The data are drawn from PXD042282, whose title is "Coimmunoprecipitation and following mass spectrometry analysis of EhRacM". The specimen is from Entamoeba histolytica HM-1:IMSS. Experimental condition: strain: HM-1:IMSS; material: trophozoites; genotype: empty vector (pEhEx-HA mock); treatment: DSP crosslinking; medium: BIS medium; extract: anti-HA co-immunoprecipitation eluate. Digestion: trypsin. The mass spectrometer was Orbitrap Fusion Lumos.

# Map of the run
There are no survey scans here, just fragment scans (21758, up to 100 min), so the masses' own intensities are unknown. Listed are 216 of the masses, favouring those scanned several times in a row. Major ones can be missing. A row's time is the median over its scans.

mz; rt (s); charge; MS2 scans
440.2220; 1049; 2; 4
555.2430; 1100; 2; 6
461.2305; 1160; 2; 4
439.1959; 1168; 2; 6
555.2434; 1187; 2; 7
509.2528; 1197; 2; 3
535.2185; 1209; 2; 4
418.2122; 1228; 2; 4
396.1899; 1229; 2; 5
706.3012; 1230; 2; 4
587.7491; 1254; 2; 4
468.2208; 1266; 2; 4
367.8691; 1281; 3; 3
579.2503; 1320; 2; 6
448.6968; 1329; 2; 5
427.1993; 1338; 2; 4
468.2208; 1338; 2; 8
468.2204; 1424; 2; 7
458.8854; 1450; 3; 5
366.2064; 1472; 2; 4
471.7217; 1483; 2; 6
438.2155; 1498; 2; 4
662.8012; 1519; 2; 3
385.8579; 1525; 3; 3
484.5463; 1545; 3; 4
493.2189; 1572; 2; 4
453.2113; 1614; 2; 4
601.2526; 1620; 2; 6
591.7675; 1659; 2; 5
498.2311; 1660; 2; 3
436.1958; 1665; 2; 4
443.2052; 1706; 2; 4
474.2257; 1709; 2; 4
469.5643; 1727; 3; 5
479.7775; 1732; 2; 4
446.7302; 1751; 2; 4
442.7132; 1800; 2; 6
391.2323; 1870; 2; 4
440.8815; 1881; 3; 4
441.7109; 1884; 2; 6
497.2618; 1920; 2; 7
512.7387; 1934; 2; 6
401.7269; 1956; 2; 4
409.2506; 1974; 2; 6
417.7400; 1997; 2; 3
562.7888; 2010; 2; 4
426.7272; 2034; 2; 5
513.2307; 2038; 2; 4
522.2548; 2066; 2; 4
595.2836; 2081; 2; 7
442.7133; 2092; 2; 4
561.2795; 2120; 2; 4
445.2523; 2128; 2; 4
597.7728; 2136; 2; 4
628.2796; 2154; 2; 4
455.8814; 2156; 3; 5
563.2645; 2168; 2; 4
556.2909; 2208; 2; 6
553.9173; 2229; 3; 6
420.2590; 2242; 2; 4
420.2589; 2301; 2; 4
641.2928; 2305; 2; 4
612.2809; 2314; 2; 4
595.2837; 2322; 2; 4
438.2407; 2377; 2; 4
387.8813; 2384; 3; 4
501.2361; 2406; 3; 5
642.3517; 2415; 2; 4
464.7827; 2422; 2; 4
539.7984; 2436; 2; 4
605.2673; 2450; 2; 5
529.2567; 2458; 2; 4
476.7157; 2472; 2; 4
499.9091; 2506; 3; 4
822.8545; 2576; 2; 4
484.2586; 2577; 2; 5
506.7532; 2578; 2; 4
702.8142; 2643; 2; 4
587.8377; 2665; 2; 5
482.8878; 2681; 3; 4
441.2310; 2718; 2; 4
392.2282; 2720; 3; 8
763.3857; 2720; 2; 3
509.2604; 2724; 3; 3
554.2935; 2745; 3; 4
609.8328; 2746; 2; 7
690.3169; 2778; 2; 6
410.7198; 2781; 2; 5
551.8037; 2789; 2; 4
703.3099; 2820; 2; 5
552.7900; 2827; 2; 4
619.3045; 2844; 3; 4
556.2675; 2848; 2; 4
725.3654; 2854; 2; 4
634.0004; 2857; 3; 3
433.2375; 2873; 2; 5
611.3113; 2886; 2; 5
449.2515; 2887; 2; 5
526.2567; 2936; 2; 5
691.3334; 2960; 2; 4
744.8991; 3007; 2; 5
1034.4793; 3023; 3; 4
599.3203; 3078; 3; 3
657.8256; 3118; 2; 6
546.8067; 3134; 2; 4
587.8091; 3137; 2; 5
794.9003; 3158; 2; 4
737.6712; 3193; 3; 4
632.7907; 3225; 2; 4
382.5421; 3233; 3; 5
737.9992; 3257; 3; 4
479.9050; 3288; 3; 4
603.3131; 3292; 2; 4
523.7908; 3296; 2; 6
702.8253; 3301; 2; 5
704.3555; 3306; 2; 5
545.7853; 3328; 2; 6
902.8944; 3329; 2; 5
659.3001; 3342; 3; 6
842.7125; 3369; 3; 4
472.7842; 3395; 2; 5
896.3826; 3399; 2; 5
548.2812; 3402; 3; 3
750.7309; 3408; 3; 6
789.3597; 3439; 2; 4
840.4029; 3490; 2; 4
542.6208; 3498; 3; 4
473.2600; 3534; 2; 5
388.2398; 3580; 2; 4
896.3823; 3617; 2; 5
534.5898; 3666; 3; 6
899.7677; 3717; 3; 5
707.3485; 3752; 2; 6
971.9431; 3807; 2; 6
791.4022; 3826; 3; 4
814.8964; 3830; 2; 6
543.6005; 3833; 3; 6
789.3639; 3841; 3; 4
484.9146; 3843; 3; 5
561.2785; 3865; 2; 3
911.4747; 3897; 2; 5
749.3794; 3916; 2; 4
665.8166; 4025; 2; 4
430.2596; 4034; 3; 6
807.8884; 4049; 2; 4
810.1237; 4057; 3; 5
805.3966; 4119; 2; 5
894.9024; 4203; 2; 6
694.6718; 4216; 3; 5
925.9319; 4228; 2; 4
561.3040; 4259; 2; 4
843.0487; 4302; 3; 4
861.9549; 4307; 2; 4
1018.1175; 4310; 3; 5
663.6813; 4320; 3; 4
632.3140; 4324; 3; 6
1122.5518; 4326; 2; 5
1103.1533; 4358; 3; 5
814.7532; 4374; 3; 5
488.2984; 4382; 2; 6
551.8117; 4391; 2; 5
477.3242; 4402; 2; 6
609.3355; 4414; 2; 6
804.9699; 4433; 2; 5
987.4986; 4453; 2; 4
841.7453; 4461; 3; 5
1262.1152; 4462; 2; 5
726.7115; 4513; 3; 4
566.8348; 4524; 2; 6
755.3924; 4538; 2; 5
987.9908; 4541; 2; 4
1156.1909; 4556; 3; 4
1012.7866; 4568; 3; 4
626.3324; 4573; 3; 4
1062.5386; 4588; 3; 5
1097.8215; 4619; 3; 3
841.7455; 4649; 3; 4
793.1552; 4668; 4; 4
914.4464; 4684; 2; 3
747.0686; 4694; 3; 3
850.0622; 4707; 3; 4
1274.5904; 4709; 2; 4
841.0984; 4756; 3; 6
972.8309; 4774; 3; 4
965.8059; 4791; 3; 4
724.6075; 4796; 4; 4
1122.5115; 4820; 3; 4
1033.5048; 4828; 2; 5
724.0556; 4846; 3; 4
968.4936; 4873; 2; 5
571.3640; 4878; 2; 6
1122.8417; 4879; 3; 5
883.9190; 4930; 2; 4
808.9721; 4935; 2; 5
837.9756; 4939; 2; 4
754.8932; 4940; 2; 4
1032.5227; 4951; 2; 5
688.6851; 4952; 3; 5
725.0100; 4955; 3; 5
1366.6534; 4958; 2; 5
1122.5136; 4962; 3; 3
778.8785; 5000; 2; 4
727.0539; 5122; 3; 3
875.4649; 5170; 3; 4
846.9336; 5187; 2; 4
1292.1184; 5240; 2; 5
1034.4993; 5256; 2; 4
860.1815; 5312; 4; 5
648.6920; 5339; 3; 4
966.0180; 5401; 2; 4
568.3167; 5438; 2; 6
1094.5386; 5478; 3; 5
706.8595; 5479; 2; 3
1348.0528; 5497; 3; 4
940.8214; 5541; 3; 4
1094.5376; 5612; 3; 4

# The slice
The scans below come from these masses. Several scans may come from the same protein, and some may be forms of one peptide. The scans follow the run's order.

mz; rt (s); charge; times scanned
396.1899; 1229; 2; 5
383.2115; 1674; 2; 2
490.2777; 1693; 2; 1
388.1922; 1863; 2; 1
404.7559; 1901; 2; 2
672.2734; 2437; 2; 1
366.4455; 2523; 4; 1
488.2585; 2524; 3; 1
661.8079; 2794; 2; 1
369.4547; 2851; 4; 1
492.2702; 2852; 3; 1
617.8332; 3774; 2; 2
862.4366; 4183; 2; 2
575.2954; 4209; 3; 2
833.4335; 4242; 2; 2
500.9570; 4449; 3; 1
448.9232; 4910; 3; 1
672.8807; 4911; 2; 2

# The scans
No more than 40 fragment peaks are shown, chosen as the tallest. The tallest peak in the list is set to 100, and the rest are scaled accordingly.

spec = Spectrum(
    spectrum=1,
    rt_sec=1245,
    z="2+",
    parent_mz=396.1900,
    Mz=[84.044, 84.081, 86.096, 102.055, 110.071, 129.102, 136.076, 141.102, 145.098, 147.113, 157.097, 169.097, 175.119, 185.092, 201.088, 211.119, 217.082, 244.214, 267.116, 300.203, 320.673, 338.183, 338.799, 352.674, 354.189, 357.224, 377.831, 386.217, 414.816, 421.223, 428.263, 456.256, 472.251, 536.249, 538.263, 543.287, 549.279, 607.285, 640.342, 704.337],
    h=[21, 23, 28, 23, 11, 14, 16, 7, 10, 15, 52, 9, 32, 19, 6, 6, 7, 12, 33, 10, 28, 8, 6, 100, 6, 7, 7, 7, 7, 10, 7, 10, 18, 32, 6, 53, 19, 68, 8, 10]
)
Best hit: SPADM(+15.99)VR
ID confidence: 99%
Other contenders: none close
Source protein: 60S ribosomal protein L13, putative (EHI_017700, C4M3F3)
Interpreted peaks: 141.102 int. PA-CO; 157.097 a2; 169.097 int. PA; 175.119 y1; 185.092 b2; 320.673 y6-CH4SO^2; 352.674 y6^2; 357.224 y3-CH4SO; 421.223 y3; 472.251 y4-CH4SO; 536.249 y4; 543.287 y5-CH4SO; 607.285 y5; 640.342 y6-CH4SO; 704.337 y6

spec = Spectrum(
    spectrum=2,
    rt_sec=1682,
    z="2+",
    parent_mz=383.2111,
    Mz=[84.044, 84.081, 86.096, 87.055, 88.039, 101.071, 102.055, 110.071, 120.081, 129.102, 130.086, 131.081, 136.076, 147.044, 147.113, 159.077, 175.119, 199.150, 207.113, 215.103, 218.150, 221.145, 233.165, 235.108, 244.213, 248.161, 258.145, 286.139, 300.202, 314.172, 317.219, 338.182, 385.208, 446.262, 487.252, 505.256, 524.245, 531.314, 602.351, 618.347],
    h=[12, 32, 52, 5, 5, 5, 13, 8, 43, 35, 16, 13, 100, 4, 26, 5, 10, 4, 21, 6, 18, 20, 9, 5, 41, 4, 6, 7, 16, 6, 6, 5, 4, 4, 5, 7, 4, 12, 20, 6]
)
Best hit: YADVVAK
ID confidence: 99%
Other contenders: none close
Source protein: 60S ribosomal protein L13, putative (EHI_017700, C4M3F3)
Interpreted peaks: 84.081 Imm-K-NH3; 88.039 Imm-D; 129.102 y1-H2O; 130.086 y1-NH3; 136.076 Imm-Y; 147.113 y1; 207.113 a2; 218.150 y2; 235.108 b2; 286.139 int. ADV; 314.172 int. DVV; 317.219 y3; 385.208 int. ADVV; 531.314 y5; 602.351 y6

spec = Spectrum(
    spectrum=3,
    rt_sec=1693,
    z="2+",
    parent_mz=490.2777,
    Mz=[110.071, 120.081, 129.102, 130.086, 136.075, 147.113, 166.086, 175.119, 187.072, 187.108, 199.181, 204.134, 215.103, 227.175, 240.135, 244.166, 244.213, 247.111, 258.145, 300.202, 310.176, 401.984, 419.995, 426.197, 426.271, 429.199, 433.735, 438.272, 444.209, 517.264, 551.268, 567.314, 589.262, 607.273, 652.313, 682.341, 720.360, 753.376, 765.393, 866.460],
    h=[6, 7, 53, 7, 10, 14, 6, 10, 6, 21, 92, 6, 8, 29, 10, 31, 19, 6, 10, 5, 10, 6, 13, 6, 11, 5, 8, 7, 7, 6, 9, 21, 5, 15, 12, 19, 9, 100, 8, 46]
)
Best hit: ILADEKYK
ID confidence: 99%
Other contenders: none close
Source protein: 60S ribosomal protein L13, putative (EHI_017700, C4M3F3)
Interpreted peaks: 129.102 y1-H2O; 130.086 y1-NH3; 136.075 Imm-Y; 147.113 y1; 187.072 int. AD; 199.181 a2; 227.175 b2; 240.135 int. EK-H2O; 258.145 int. EK; 310.176 y2; 429.199 int. LADE; 433.735 y7^2; 438.272 y3; 444.209 int. ADEK; 567.314 y4; 682.341 y5; 753.376 y6; 866.460 y7

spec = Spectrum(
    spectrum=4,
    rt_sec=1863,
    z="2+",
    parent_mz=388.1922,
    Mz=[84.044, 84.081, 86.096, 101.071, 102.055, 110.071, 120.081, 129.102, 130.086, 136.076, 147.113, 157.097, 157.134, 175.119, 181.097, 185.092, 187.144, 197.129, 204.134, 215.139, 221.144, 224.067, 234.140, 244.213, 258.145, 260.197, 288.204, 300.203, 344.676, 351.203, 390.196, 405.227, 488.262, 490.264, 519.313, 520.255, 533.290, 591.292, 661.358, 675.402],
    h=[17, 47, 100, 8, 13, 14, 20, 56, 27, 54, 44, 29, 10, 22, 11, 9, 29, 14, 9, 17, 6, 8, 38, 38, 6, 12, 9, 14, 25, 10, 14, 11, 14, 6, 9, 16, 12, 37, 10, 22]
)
Compared with scan 1, this peptide measures about 16.00 Da lighter. Recurring here: that scan's b2 and y1. Moved by the same mass, divided by the ion's charge: that scan's y3 to 405.227, y4 to 520.255, y5 to 591.292, y6^2 to 344.676.
Best hit: SPADMVR
ID confidence: 99%
Other contenders: none close
Source protein: 60S ribosomal protein L13, putative (EHI_017700, C4M3F3)
Interpreted peaks: 157.097 a2; 175.119 y1; 185.092 b2; 344.676 y6^2; 405.227 y3; 520.255 y4; 591.292 y5

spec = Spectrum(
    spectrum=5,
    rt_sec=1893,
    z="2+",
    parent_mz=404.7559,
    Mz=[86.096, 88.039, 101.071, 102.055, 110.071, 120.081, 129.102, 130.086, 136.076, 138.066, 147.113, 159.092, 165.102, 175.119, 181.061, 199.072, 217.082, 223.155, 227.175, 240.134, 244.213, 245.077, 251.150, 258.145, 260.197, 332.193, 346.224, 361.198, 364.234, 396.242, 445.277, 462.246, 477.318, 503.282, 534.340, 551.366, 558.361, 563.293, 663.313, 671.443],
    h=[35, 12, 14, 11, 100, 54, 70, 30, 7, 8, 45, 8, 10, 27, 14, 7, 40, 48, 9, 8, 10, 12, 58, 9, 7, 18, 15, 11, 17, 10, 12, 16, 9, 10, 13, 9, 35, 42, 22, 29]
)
Best hit: HLLLGQK
ID confidence: 99%
Other contenders: none close
Source protein: 60S ribosomal protein L13, putative (EHI_017700, C4M3F3)
Interpreted peaks: 86.096 Imm-L/I; 101.071 Imm-Q; 110.071 Imm-H; 129.102 y1-H2O; 130.086 y1-NH3; 147.113 y1; 223.155 a2; 227.175 int. LL; 251.150 b2; 258.145 y2-NH3; 332.193 y3; 346.224 b3-H2O; 364.234 b3; 396.242 prec-NH3^2; 445.277 y4; 477.318 b4; 534.340 b5; 558.361 y5; 671.443 y6

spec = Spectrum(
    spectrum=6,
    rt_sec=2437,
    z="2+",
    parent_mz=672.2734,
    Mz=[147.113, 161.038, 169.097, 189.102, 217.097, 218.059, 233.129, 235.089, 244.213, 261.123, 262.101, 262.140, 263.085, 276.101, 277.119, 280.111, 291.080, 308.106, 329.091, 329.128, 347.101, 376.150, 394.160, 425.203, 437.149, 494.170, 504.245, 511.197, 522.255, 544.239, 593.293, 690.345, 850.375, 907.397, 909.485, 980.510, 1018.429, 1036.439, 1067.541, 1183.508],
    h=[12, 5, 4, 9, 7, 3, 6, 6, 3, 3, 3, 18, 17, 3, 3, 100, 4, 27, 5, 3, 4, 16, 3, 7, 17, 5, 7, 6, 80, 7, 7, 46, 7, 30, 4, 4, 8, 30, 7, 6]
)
Best hit: C(+57.02)FEGC(+57.02)PAPYDK
ID confidence: 99%
Other contenders: none close
Source protein: 60S ribosomal protein L13, putative (EHI_017700, C4M3F3)
Interpreted peaks: 147.113 y1; 169.097 int. PA; 218.059 int. GC(+57.02); 233.129 int. PY-CO; 261.123 int. PY; 262.140 y2; 277.119 int. FE; 280.111 a2; 308.106 b2; 329.091 int. EGC(+57.02)-H2O; 329.128 int. C(+57.02)PA; 347.101 int. EGC(+57.02); 376.150 int. PYD; 425.203 y3; 437.149 b3; 494.170 b4; 504.245 y4-H2O; 522.255 y4; 544.239 int. PAPYD; 593.293 y5; 690.345 y6; 850.375 y7; 907.397 y8; 1018.429 y9-H2O; 1036.439 y9; 1183.508 y10

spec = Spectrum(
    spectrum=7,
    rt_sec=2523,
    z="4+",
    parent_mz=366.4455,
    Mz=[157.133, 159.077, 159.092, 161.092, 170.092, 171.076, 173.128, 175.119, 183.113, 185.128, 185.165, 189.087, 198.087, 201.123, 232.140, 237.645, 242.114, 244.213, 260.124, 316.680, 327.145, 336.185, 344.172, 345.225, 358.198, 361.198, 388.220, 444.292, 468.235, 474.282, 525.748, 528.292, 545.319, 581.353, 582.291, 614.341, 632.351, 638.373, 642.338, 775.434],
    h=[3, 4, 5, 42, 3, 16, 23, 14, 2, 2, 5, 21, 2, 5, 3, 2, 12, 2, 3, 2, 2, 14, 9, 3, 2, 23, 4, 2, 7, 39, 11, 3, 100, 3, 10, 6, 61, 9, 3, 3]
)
Best hit: VTVIDC(+57.02)HGHVLGR
ID confidence: 99%
Other contenders: none close
Source protein: 60S ribosomal protein L13, putative (EHI_017700, C4M3F3)
Interpreted peaks: 173.128 a2; 175.119 y1; 183.113 b2-H2O; 201.123 b2; 232.140 y2; 345.225 y3; 388.220 y7^2; 444.292 y4; 468.235 y8^2; 525.748 y9^2; 581.353 y5; 582.291 y10^2; 638.373 y6; 775.434 y7

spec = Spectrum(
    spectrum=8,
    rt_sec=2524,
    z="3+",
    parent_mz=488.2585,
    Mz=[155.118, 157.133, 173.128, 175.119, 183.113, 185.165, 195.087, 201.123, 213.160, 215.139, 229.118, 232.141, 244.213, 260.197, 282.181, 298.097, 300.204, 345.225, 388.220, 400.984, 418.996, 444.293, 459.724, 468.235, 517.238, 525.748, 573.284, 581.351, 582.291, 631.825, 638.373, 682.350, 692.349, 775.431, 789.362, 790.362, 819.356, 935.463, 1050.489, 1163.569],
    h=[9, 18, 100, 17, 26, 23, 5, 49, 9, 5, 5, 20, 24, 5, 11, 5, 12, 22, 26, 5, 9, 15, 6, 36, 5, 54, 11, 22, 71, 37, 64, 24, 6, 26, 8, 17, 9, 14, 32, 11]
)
The same neutral mass as scan 7, in a different charge state and at about the same time. Shared peaks include scan 7's y4, y5, y6, y7, y7^2, y8^2, y9^2 and y10^2.
Best hit: VTVIDC(+57.02)HGHVLGR
ID confidence: 99%
Other contenders: none close
Source protein: 60S ribosomal protein L13, putative (EHI_017700, C4M3F3)
Interpreted peaks: 173.128 a2; 175.119 y1; 183.113 b2-H2O; 185.165 int. VI-CO; 195.087 int. HG; 201.123 b2; 213.160 int. VI; 229.118 int. ID; 232.141 y2; 282.181 b3-H2O; 298.097 int. C(+57.02)H; 345.225 y3; 388.220 y7^2; 444.293 y4; 459.724 y8-NH3^2; 468.235 y8^2; 517.238 y9-NH3^2; 525.748 y9^2; 573.284 y10-H2O^2; 581.351 y5; 582.291 y10^2; 631.825 y11^2; 638.373 y6; 682.350 y12^2; 775.431 y7; 935.463 y8; 1050.489 y9; 1163.569 y10

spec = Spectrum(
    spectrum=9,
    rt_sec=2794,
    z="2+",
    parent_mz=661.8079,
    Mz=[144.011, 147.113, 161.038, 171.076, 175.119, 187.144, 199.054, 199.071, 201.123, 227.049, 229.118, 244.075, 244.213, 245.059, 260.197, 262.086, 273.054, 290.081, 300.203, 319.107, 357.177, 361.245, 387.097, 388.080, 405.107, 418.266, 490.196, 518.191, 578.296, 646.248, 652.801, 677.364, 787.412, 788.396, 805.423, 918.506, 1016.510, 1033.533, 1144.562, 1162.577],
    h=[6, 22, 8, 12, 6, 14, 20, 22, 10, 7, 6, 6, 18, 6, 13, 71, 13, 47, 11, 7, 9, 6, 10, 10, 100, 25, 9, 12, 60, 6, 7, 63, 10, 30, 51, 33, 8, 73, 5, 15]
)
Best hit: C(+57.02)EDLQVC(+57.02)GTLK
ID confidence: 99%
Other contenders: none close
Source protein: 60S ribosomal protein L13, putative (EHI_017700, C4M3F3)
Interpreted peaks: 147.113 y1; 201.123 int. DL-CO; 229.118 int. DL; 260.197 y2; 262.086 a2; 290.081 b2; 319.107 int. C(+57.02)GT; 357.177 int. DLQ; 361.245 y3; 387.097 b3-H2O; 405.107 b3; 418.266 y4; 490.196 a4; 518.191 b4; 578.296 y5; 646.248 b5; 652.801 prec-H2O^2; 677.364 y6; 787.412 y7-H2O; 788.396 y7-NH3; 805.423 y7; 918.506 y8; 1016.510 y9-NH3; 1033.533 y9; 1144.562 y10-H2O; 1162.577 y10

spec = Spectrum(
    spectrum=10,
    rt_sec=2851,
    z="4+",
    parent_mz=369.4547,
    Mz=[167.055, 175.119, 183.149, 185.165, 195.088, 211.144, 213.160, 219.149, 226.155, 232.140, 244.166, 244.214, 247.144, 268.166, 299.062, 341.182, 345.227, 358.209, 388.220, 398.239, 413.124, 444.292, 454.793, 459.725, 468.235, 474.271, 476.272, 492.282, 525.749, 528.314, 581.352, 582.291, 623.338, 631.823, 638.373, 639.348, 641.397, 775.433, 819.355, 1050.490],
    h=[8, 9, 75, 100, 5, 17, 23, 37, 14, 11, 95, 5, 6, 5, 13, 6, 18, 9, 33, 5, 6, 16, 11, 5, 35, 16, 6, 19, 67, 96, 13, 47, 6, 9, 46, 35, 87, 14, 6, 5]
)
Best hit: VIVIDC(+57.02)HGHVLGR
ID confidence: 99%
Other contenders: none close
Source protein: a variant or close relative of 60S ribosomal protein L13, putative (EHI_017700, C4M3F3)
Interpreted peaks: 175.119 y1; 185.165 a2; 195.088 int. HG; 213.160 b2; 232.140 y2; 345.227 y3; 388.220 y7^2; 413.124 int. DC(+57.02)H; 444.292 y4; 459.725 y8-NH3^2; 468.235 y8^2; 525.749 y9^2; 581.352 y5; 582.291 y10^2; 631.823 y11^2; 638.373 y6; 775.433 y7; 1050.490 y9

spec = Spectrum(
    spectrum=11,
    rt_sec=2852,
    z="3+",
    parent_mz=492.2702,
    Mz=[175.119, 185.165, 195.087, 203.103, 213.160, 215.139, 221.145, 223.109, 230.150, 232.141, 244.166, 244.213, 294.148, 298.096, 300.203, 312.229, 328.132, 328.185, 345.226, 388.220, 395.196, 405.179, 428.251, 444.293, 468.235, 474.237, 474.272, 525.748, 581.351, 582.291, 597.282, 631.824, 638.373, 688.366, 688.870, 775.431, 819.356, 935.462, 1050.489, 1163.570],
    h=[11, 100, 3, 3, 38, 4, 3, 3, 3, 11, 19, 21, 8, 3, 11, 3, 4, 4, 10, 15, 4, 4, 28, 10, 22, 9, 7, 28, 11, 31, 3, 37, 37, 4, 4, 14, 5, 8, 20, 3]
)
The same neutral mass as scan 10, in a different charge state and at about the same time. Shared peaks include scan 10's y6, y7, y7^2, y8^2, y9, y9^2, y10^2 and y11^2.
Best hit: VIVIDC(+57.02)HGHVLGR
ID confidence: 99%
Other contenders: none close
Source protein: a variant or close relative of 60S ribosomal protein L13, putative (EHI_017700, C4M3F3)
Interpreted peaks: 175.119 y1; 185.165 a2; 195.087 int. HG; 213.160 b2; 232.141 y2; 298.096 int. C(+57.02)H; 312.229 b3; 328.185 int. VID; 345.226 y3; 388.220 y7^2; 444.293 y4; 468.235 y8^2; 525.748 y9^2; 581.351 y5; 582.291 y10^2; 631.824 y11^2; 638.373 y6; 688.366 y12^2; 688.870 y12^2 13C; 775.431 y7; 935.462 y8; 1050.489 y9; 1163.570 y10

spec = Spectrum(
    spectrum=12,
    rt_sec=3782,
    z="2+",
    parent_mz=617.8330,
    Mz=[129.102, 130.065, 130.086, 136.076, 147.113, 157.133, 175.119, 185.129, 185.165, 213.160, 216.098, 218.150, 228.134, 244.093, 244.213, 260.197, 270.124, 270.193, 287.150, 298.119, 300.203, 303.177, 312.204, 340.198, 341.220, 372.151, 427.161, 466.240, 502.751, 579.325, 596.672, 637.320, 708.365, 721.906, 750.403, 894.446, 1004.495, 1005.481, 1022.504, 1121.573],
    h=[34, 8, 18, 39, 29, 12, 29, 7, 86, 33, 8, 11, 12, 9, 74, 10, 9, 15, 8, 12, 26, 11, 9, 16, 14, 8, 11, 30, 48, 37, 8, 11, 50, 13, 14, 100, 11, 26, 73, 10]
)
Best hit: LVQWELYQR
ID confidence: 99%
Other contenders: none close
Source protein: 60S ribosomal protein L13, putative (EHI_017700, C4M3F3)
Interpreted peaks: 136.076 Imm-Y; 175.119 y1; 185.165 a2; 213.160 b2; 228.134 int. VQ; 303.177 y2; 341.220 b3; 466.240 y3; 502.751 y7-H2O^2; 579.325 y4; 708.365 y5; 894.446 y6; 1004.495 y7-H2O; 1005.481 y7-NH3; 1022.504 y7; 1121.573 y8

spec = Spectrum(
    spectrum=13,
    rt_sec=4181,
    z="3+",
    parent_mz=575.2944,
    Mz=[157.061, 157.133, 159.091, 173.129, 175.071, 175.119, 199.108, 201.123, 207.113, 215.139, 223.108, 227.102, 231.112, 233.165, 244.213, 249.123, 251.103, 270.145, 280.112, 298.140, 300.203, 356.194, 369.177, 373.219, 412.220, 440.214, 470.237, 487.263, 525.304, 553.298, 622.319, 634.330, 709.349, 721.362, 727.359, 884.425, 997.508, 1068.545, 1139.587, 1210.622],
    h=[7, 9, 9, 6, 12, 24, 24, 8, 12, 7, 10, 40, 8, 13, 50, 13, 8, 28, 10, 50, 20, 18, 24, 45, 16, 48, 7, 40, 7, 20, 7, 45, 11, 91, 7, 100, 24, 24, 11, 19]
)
Best hit: SSIPEAAAIYSFNPTR
ID confidence: 99%
Other contenders: none close
Source protein: 60S ribosomal protein L13, putative (EHI_017700, C4M3F3)
Interpreted peaks: 157.061 b2-H2O; 173.129 int. SI-CO; 175.071 b2; 175.119 y1; 199.108 int. PT; 201.123 int. SI; 223.108 int. YS-CO; 227.102 int. PE; 251.103 int. YS; 270.145 b3-H2O; 298.140 int. PEA; 356.194 y3-NH3; 369.177 int. PEAA; 373.219 y3; 440.214 int. PEAAA; 470.237 y4-NH3; 487.263 y4; 553.298 int. PEAAAI; 634.330 y5; 709.349 b8-H2O; 721.362 y6; 727.359 b8; 884.425 y7; 997.508 y8; 1068.545 y9; 1139.587 y10; 1210.622 y11

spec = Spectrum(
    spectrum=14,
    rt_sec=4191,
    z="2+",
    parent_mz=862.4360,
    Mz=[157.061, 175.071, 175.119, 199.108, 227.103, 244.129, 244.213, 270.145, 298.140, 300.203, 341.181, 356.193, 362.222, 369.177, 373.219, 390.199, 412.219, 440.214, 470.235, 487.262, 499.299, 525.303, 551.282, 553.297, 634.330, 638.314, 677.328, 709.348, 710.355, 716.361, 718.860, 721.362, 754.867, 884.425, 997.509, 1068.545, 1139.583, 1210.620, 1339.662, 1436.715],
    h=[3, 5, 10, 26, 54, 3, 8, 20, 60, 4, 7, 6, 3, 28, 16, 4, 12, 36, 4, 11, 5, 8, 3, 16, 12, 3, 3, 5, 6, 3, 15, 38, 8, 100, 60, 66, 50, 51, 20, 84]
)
The same neutral mass as scan 13, in a different charge state and at about the same time. Recurring here: that scan's y4, y5, y6, y7, y8, y9, y10 and y11.
Best hit: SSIPEAAAIYSFNPTR
ID confidence: 99%
Other contenders: none close
Source protein: 60S ribosomal protein L13, putative (EHI_017700, C4M3F3)
Interpreted peaks: 157.061 b2-H2O; 175.071 b2; 175.119 y1; 199.108 int. PT; 227.103 int. PE; 270.145 b3-H2O; 298.140 int. PEA; 356.193 y3-NH3; 369.177 int. PEAA; 373.219 y3; 440.214 int. PEAAA; 470.235 y4-NH3; 487.262 y4; 553.297 int. PEAAAI; 634.330 y5; 638.314 b7-H2O; 709.348 b8-H2O; 710.355 y13-NH3^2; 718.860 y13^2; 721.362 y6; 884.425 y7; 997.509 y8; 1068.545 y9; 1139.583 y10; 1210.620 y11; 1339.662 y12; 1436.715 y13

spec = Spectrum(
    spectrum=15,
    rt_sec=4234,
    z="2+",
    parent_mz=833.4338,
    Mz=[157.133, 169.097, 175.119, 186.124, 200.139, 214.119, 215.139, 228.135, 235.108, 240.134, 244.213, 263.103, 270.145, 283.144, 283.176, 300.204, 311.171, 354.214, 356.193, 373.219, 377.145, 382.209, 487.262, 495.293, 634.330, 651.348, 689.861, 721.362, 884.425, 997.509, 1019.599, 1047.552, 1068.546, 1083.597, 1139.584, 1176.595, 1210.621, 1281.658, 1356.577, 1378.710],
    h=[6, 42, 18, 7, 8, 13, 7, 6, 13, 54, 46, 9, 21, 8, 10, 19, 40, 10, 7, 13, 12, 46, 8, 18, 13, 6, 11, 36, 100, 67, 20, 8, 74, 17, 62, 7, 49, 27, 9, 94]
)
Best hit: SSIPAAAAIYSFNPTR
ID confidence: 99%
Other contenders: none close
Source protein: a variant or close relative of 60S ribosomal protein L13, putative (EHI_017700, C4M3F3)
Interpreted peaks: 169.097 int. PA; 175.119 y1; 214.119 int. AAA; 235.108 int. SF; 240.134 int. PAA; 270.145 b3-H2O; 311.171 int. PAAA; 356.193 y3-NH3; 373.219 y3; 382.209 int. PAAAA; 487.262 y4; 495.293 int. PAAAAI; 634.330 y5; 651.348 b8-H2O; 689.861 y13^2; 721.362 y6; 884.425 y7; 997.509 y8; 1068.546 y9; 1139.584 y10; 1210.621 y11; 1281.658 y12; 1378.710 y13

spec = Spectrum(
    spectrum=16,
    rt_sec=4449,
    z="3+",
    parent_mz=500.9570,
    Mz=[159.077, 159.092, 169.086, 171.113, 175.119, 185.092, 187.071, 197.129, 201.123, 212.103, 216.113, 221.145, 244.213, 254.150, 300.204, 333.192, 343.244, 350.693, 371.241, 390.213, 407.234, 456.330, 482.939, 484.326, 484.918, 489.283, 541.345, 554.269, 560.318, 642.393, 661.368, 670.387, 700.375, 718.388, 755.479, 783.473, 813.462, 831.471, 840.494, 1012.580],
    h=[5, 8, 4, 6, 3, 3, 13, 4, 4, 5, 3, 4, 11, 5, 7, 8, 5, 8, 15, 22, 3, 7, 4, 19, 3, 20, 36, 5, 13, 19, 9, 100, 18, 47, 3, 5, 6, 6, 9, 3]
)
Best hit: RTLLGELGTAVGWK
ID confidence: 99%
Other contenders: none close
Source protein: 60S ribosomal protein L13, putative (EHI_017700, C4M3F3)
Interpreted peaks: 159.077 int. GT; 159.092 Imm-W; 171.113 int. LG; 187.071 int. GE; 333.192 y2; 343.244 a3; 350.693 y7-H2O^2; 371.241 b3; 390.213 y3; 407.234 y8-H2O^2; 456.330 a4; 484.326 b4; 489.283 y4; 541.345 b5; 560.318 y5; 642.393 a6; 661.368 y6; 670.387 b6; 700.375 y7-H2O; 718.388 y7; 755.479 a7; 783.473 b7; 813.462 y8-H2O; 831.471 y8; 840.494 b8; 1012.580 b10

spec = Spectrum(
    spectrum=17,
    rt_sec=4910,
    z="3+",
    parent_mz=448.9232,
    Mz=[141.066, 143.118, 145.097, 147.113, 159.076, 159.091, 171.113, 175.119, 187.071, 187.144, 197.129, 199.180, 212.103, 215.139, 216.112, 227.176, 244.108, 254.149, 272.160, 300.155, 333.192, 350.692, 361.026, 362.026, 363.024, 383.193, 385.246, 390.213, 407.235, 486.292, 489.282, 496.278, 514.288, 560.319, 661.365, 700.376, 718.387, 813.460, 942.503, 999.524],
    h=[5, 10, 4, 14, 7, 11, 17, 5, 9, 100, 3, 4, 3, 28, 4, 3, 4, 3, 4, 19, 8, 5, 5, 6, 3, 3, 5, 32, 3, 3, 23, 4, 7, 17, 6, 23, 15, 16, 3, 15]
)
Against scan 16, the neutral mass is about 156.10 Da lighter. Recurring here: that scan's y2, y3, y4, y5, y6 and y7. Shifted by that mass: that scan's b3 to 215.139 (b2 here), b5 to 385.246 (b4 here), b6 to 514.288 (b5 here).
Best hit: TLLGELGTAVGWK
ID confidence: 95%
Other contenders: none close
Source protein: 60S ribosomal protein L13, putative (EHI_017700, C4M3F3)
Interpreted peaks: 141.066 int. GT-H2O; 143.118 int. LG-CO; 147.113 y1; 159.076 int. GT; 159.091 Imm-W; 171.113 int. LG; 187.071 int. GE; 187.144 a2; 197.129 b2-H2O; 199.180 int. LL-CO; 215.139 b2; 216.112 int. GW-CO; 227.176 int. LL; 244.108 int. GW; 254.149 int. LGT-H2O; 272.160 int. LGT; 300.155 int. LGE; 333.192 y2; 350.692 y7-H2O^2; 385.246 b4; 390.213 y3; 407.235 y8-H2O^2; 486.292 a5; 489.282 y4; 496.278 b5-H2O; 514.288 b5; 560.319 y5; 661.365 y6; 700.376 y7-H2O; 718.387 y7; 813.460 y8-H2O; 942.503 y9-H2O; 999.524 y10-H2O

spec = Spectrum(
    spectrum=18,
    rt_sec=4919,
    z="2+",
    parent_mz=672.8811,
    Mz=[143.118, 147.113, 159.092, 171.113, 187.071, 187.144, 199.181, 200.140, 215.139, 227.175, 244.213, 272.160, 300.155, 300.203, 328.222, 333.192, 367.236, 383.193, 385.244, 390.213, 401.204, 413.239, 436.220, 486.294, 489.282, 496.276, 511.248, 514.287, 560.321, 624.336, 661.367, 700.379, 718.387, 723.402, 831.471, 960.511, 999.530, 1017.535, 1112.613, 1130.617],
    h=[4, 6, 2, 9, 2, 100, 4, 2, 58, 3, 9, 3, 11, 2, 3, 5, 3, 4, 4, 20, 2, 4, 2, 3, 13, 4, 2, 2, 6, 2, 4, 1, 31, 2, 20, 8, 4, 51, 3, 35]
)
Same neutral mass as scan 17, in a different charge state and at about the same time. The peaks in common include that scan's b5, y1, y2, y3, y4, y5, y6 and y7.
Best hit: TLLGELGTAVGWK
ID confidence: 99%
Other contenders: none close
Source protein: 60S ribosomal protein L13, putative (EHI_017700, C4M3F3)
Interpreted peaks: 143.118 int. LG-CO; 147.113 y1; 159.092 Imm-W; 171.113 int. LG; 187.071 int. GE; 187.144 a2; 199.181 int. LL-CO; 215.139 b2; 227.175 int. LL; 272.160 int. LGT; 300.155 int. LGE; 328.222 b3; 333.192 y2; 367.236 b4-H2O; 385.244 b4; 390.213 y3; 401.204 int. ELGT; 413.239 int. LLGE; 486.294 a5; 489.282 y4; 496.276 b5-H2O; 514.287 b5; 560.321 y5; 661.367 y6; 700.379 y7-H2O; 718.387 y7; 831.471 y8; 960.511 y9; 999.530 y10-H2O; 1017.535 y10; 1112.613 y11-H2O; 1130.617 y11

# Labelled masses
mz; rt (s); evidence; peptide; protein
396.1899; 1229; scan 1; SPADM(+15.99)VR; 60S ribosomal protein L13, putative (C4M3F3)
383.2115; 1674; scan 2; YADVVAK; 60S ribosomal protein L13, putative (C4M3F3)
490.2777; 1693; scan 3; ILADEKYK; 60S ribosomal protein L13, putative (C4M3F3)
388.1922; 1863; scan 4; SPADMVR; 60S ribosomal protein L13, putative (C4M3F3)
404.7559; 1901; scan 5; HLLLGQK; 60S ribosomal protein L13, putative (C4M3F3)
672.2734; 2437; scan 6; C(+57.02)FEGC(+57.02)PAPYDK; 60S ribosomal protein L13, putative (C4M3F3)
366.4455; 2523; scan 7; VTVIDC(+57.02)HGHVLGR; 60S ribosomal protein L13, putative (C4M3F3)
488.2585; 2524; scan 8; VTVIDC(+57.02)HGHVLGR; 60S ribosomal protein L13, putative (C4M3F3)
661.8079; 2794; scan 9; C(+57.02)EDLQVC(+57.02)GTLK; 60S ribosomal protein L13, putative (C4M3F3)
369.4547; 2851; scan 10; VIVIDC(+57.02)HGHVLGR; a variant or close relative of 60S ribosomal protein L13, putative (C4M3F3)
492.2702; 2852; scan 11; VIVIDC(+57.02)HGHVLGR; a variant or close relative of 60S ribosomal protein L13, putative (C4M3F3)
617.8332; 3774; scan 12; LVQWELYQR; 60S ribosomal protein L13, putative (C4M3F3)
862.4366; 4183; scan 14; SSIPEAAAIYSFNPTR; 60S ribosomal protein L13, putative (C4M3F3)
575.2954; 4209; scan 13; SSIPEAAAIYSFNPTR; 60S ribosomal protein L13, putative (C4M3F3)
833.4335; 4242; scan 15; SSIPAAAAIYSFNPTR; a variant or close relative of 60S ribosomal protein L13, putative (C4M3F3)
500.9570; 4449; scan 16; RTLLGELGTAVGWK; 60S ribosomal protein L13, putative (C4M3F3)
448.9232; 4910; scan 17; TLLGELGTAVGWK; 60S ribosomal protein L13, putative (C4M3F3)
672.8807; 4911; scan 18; TLLGELGTAVGWK; 60S ribosomal protein L13, putative (C4M3F3)

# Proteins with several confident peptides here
- Scans 1, 2, 3, 4, 5, 6, 7, 8, 9, 10, 11, 12, 13, 14, 15, 16, 17 and 18: 13 peptides of 60S ribosomal protein L13, putative (EHI_017700, C4M3F3) or of its close relatives.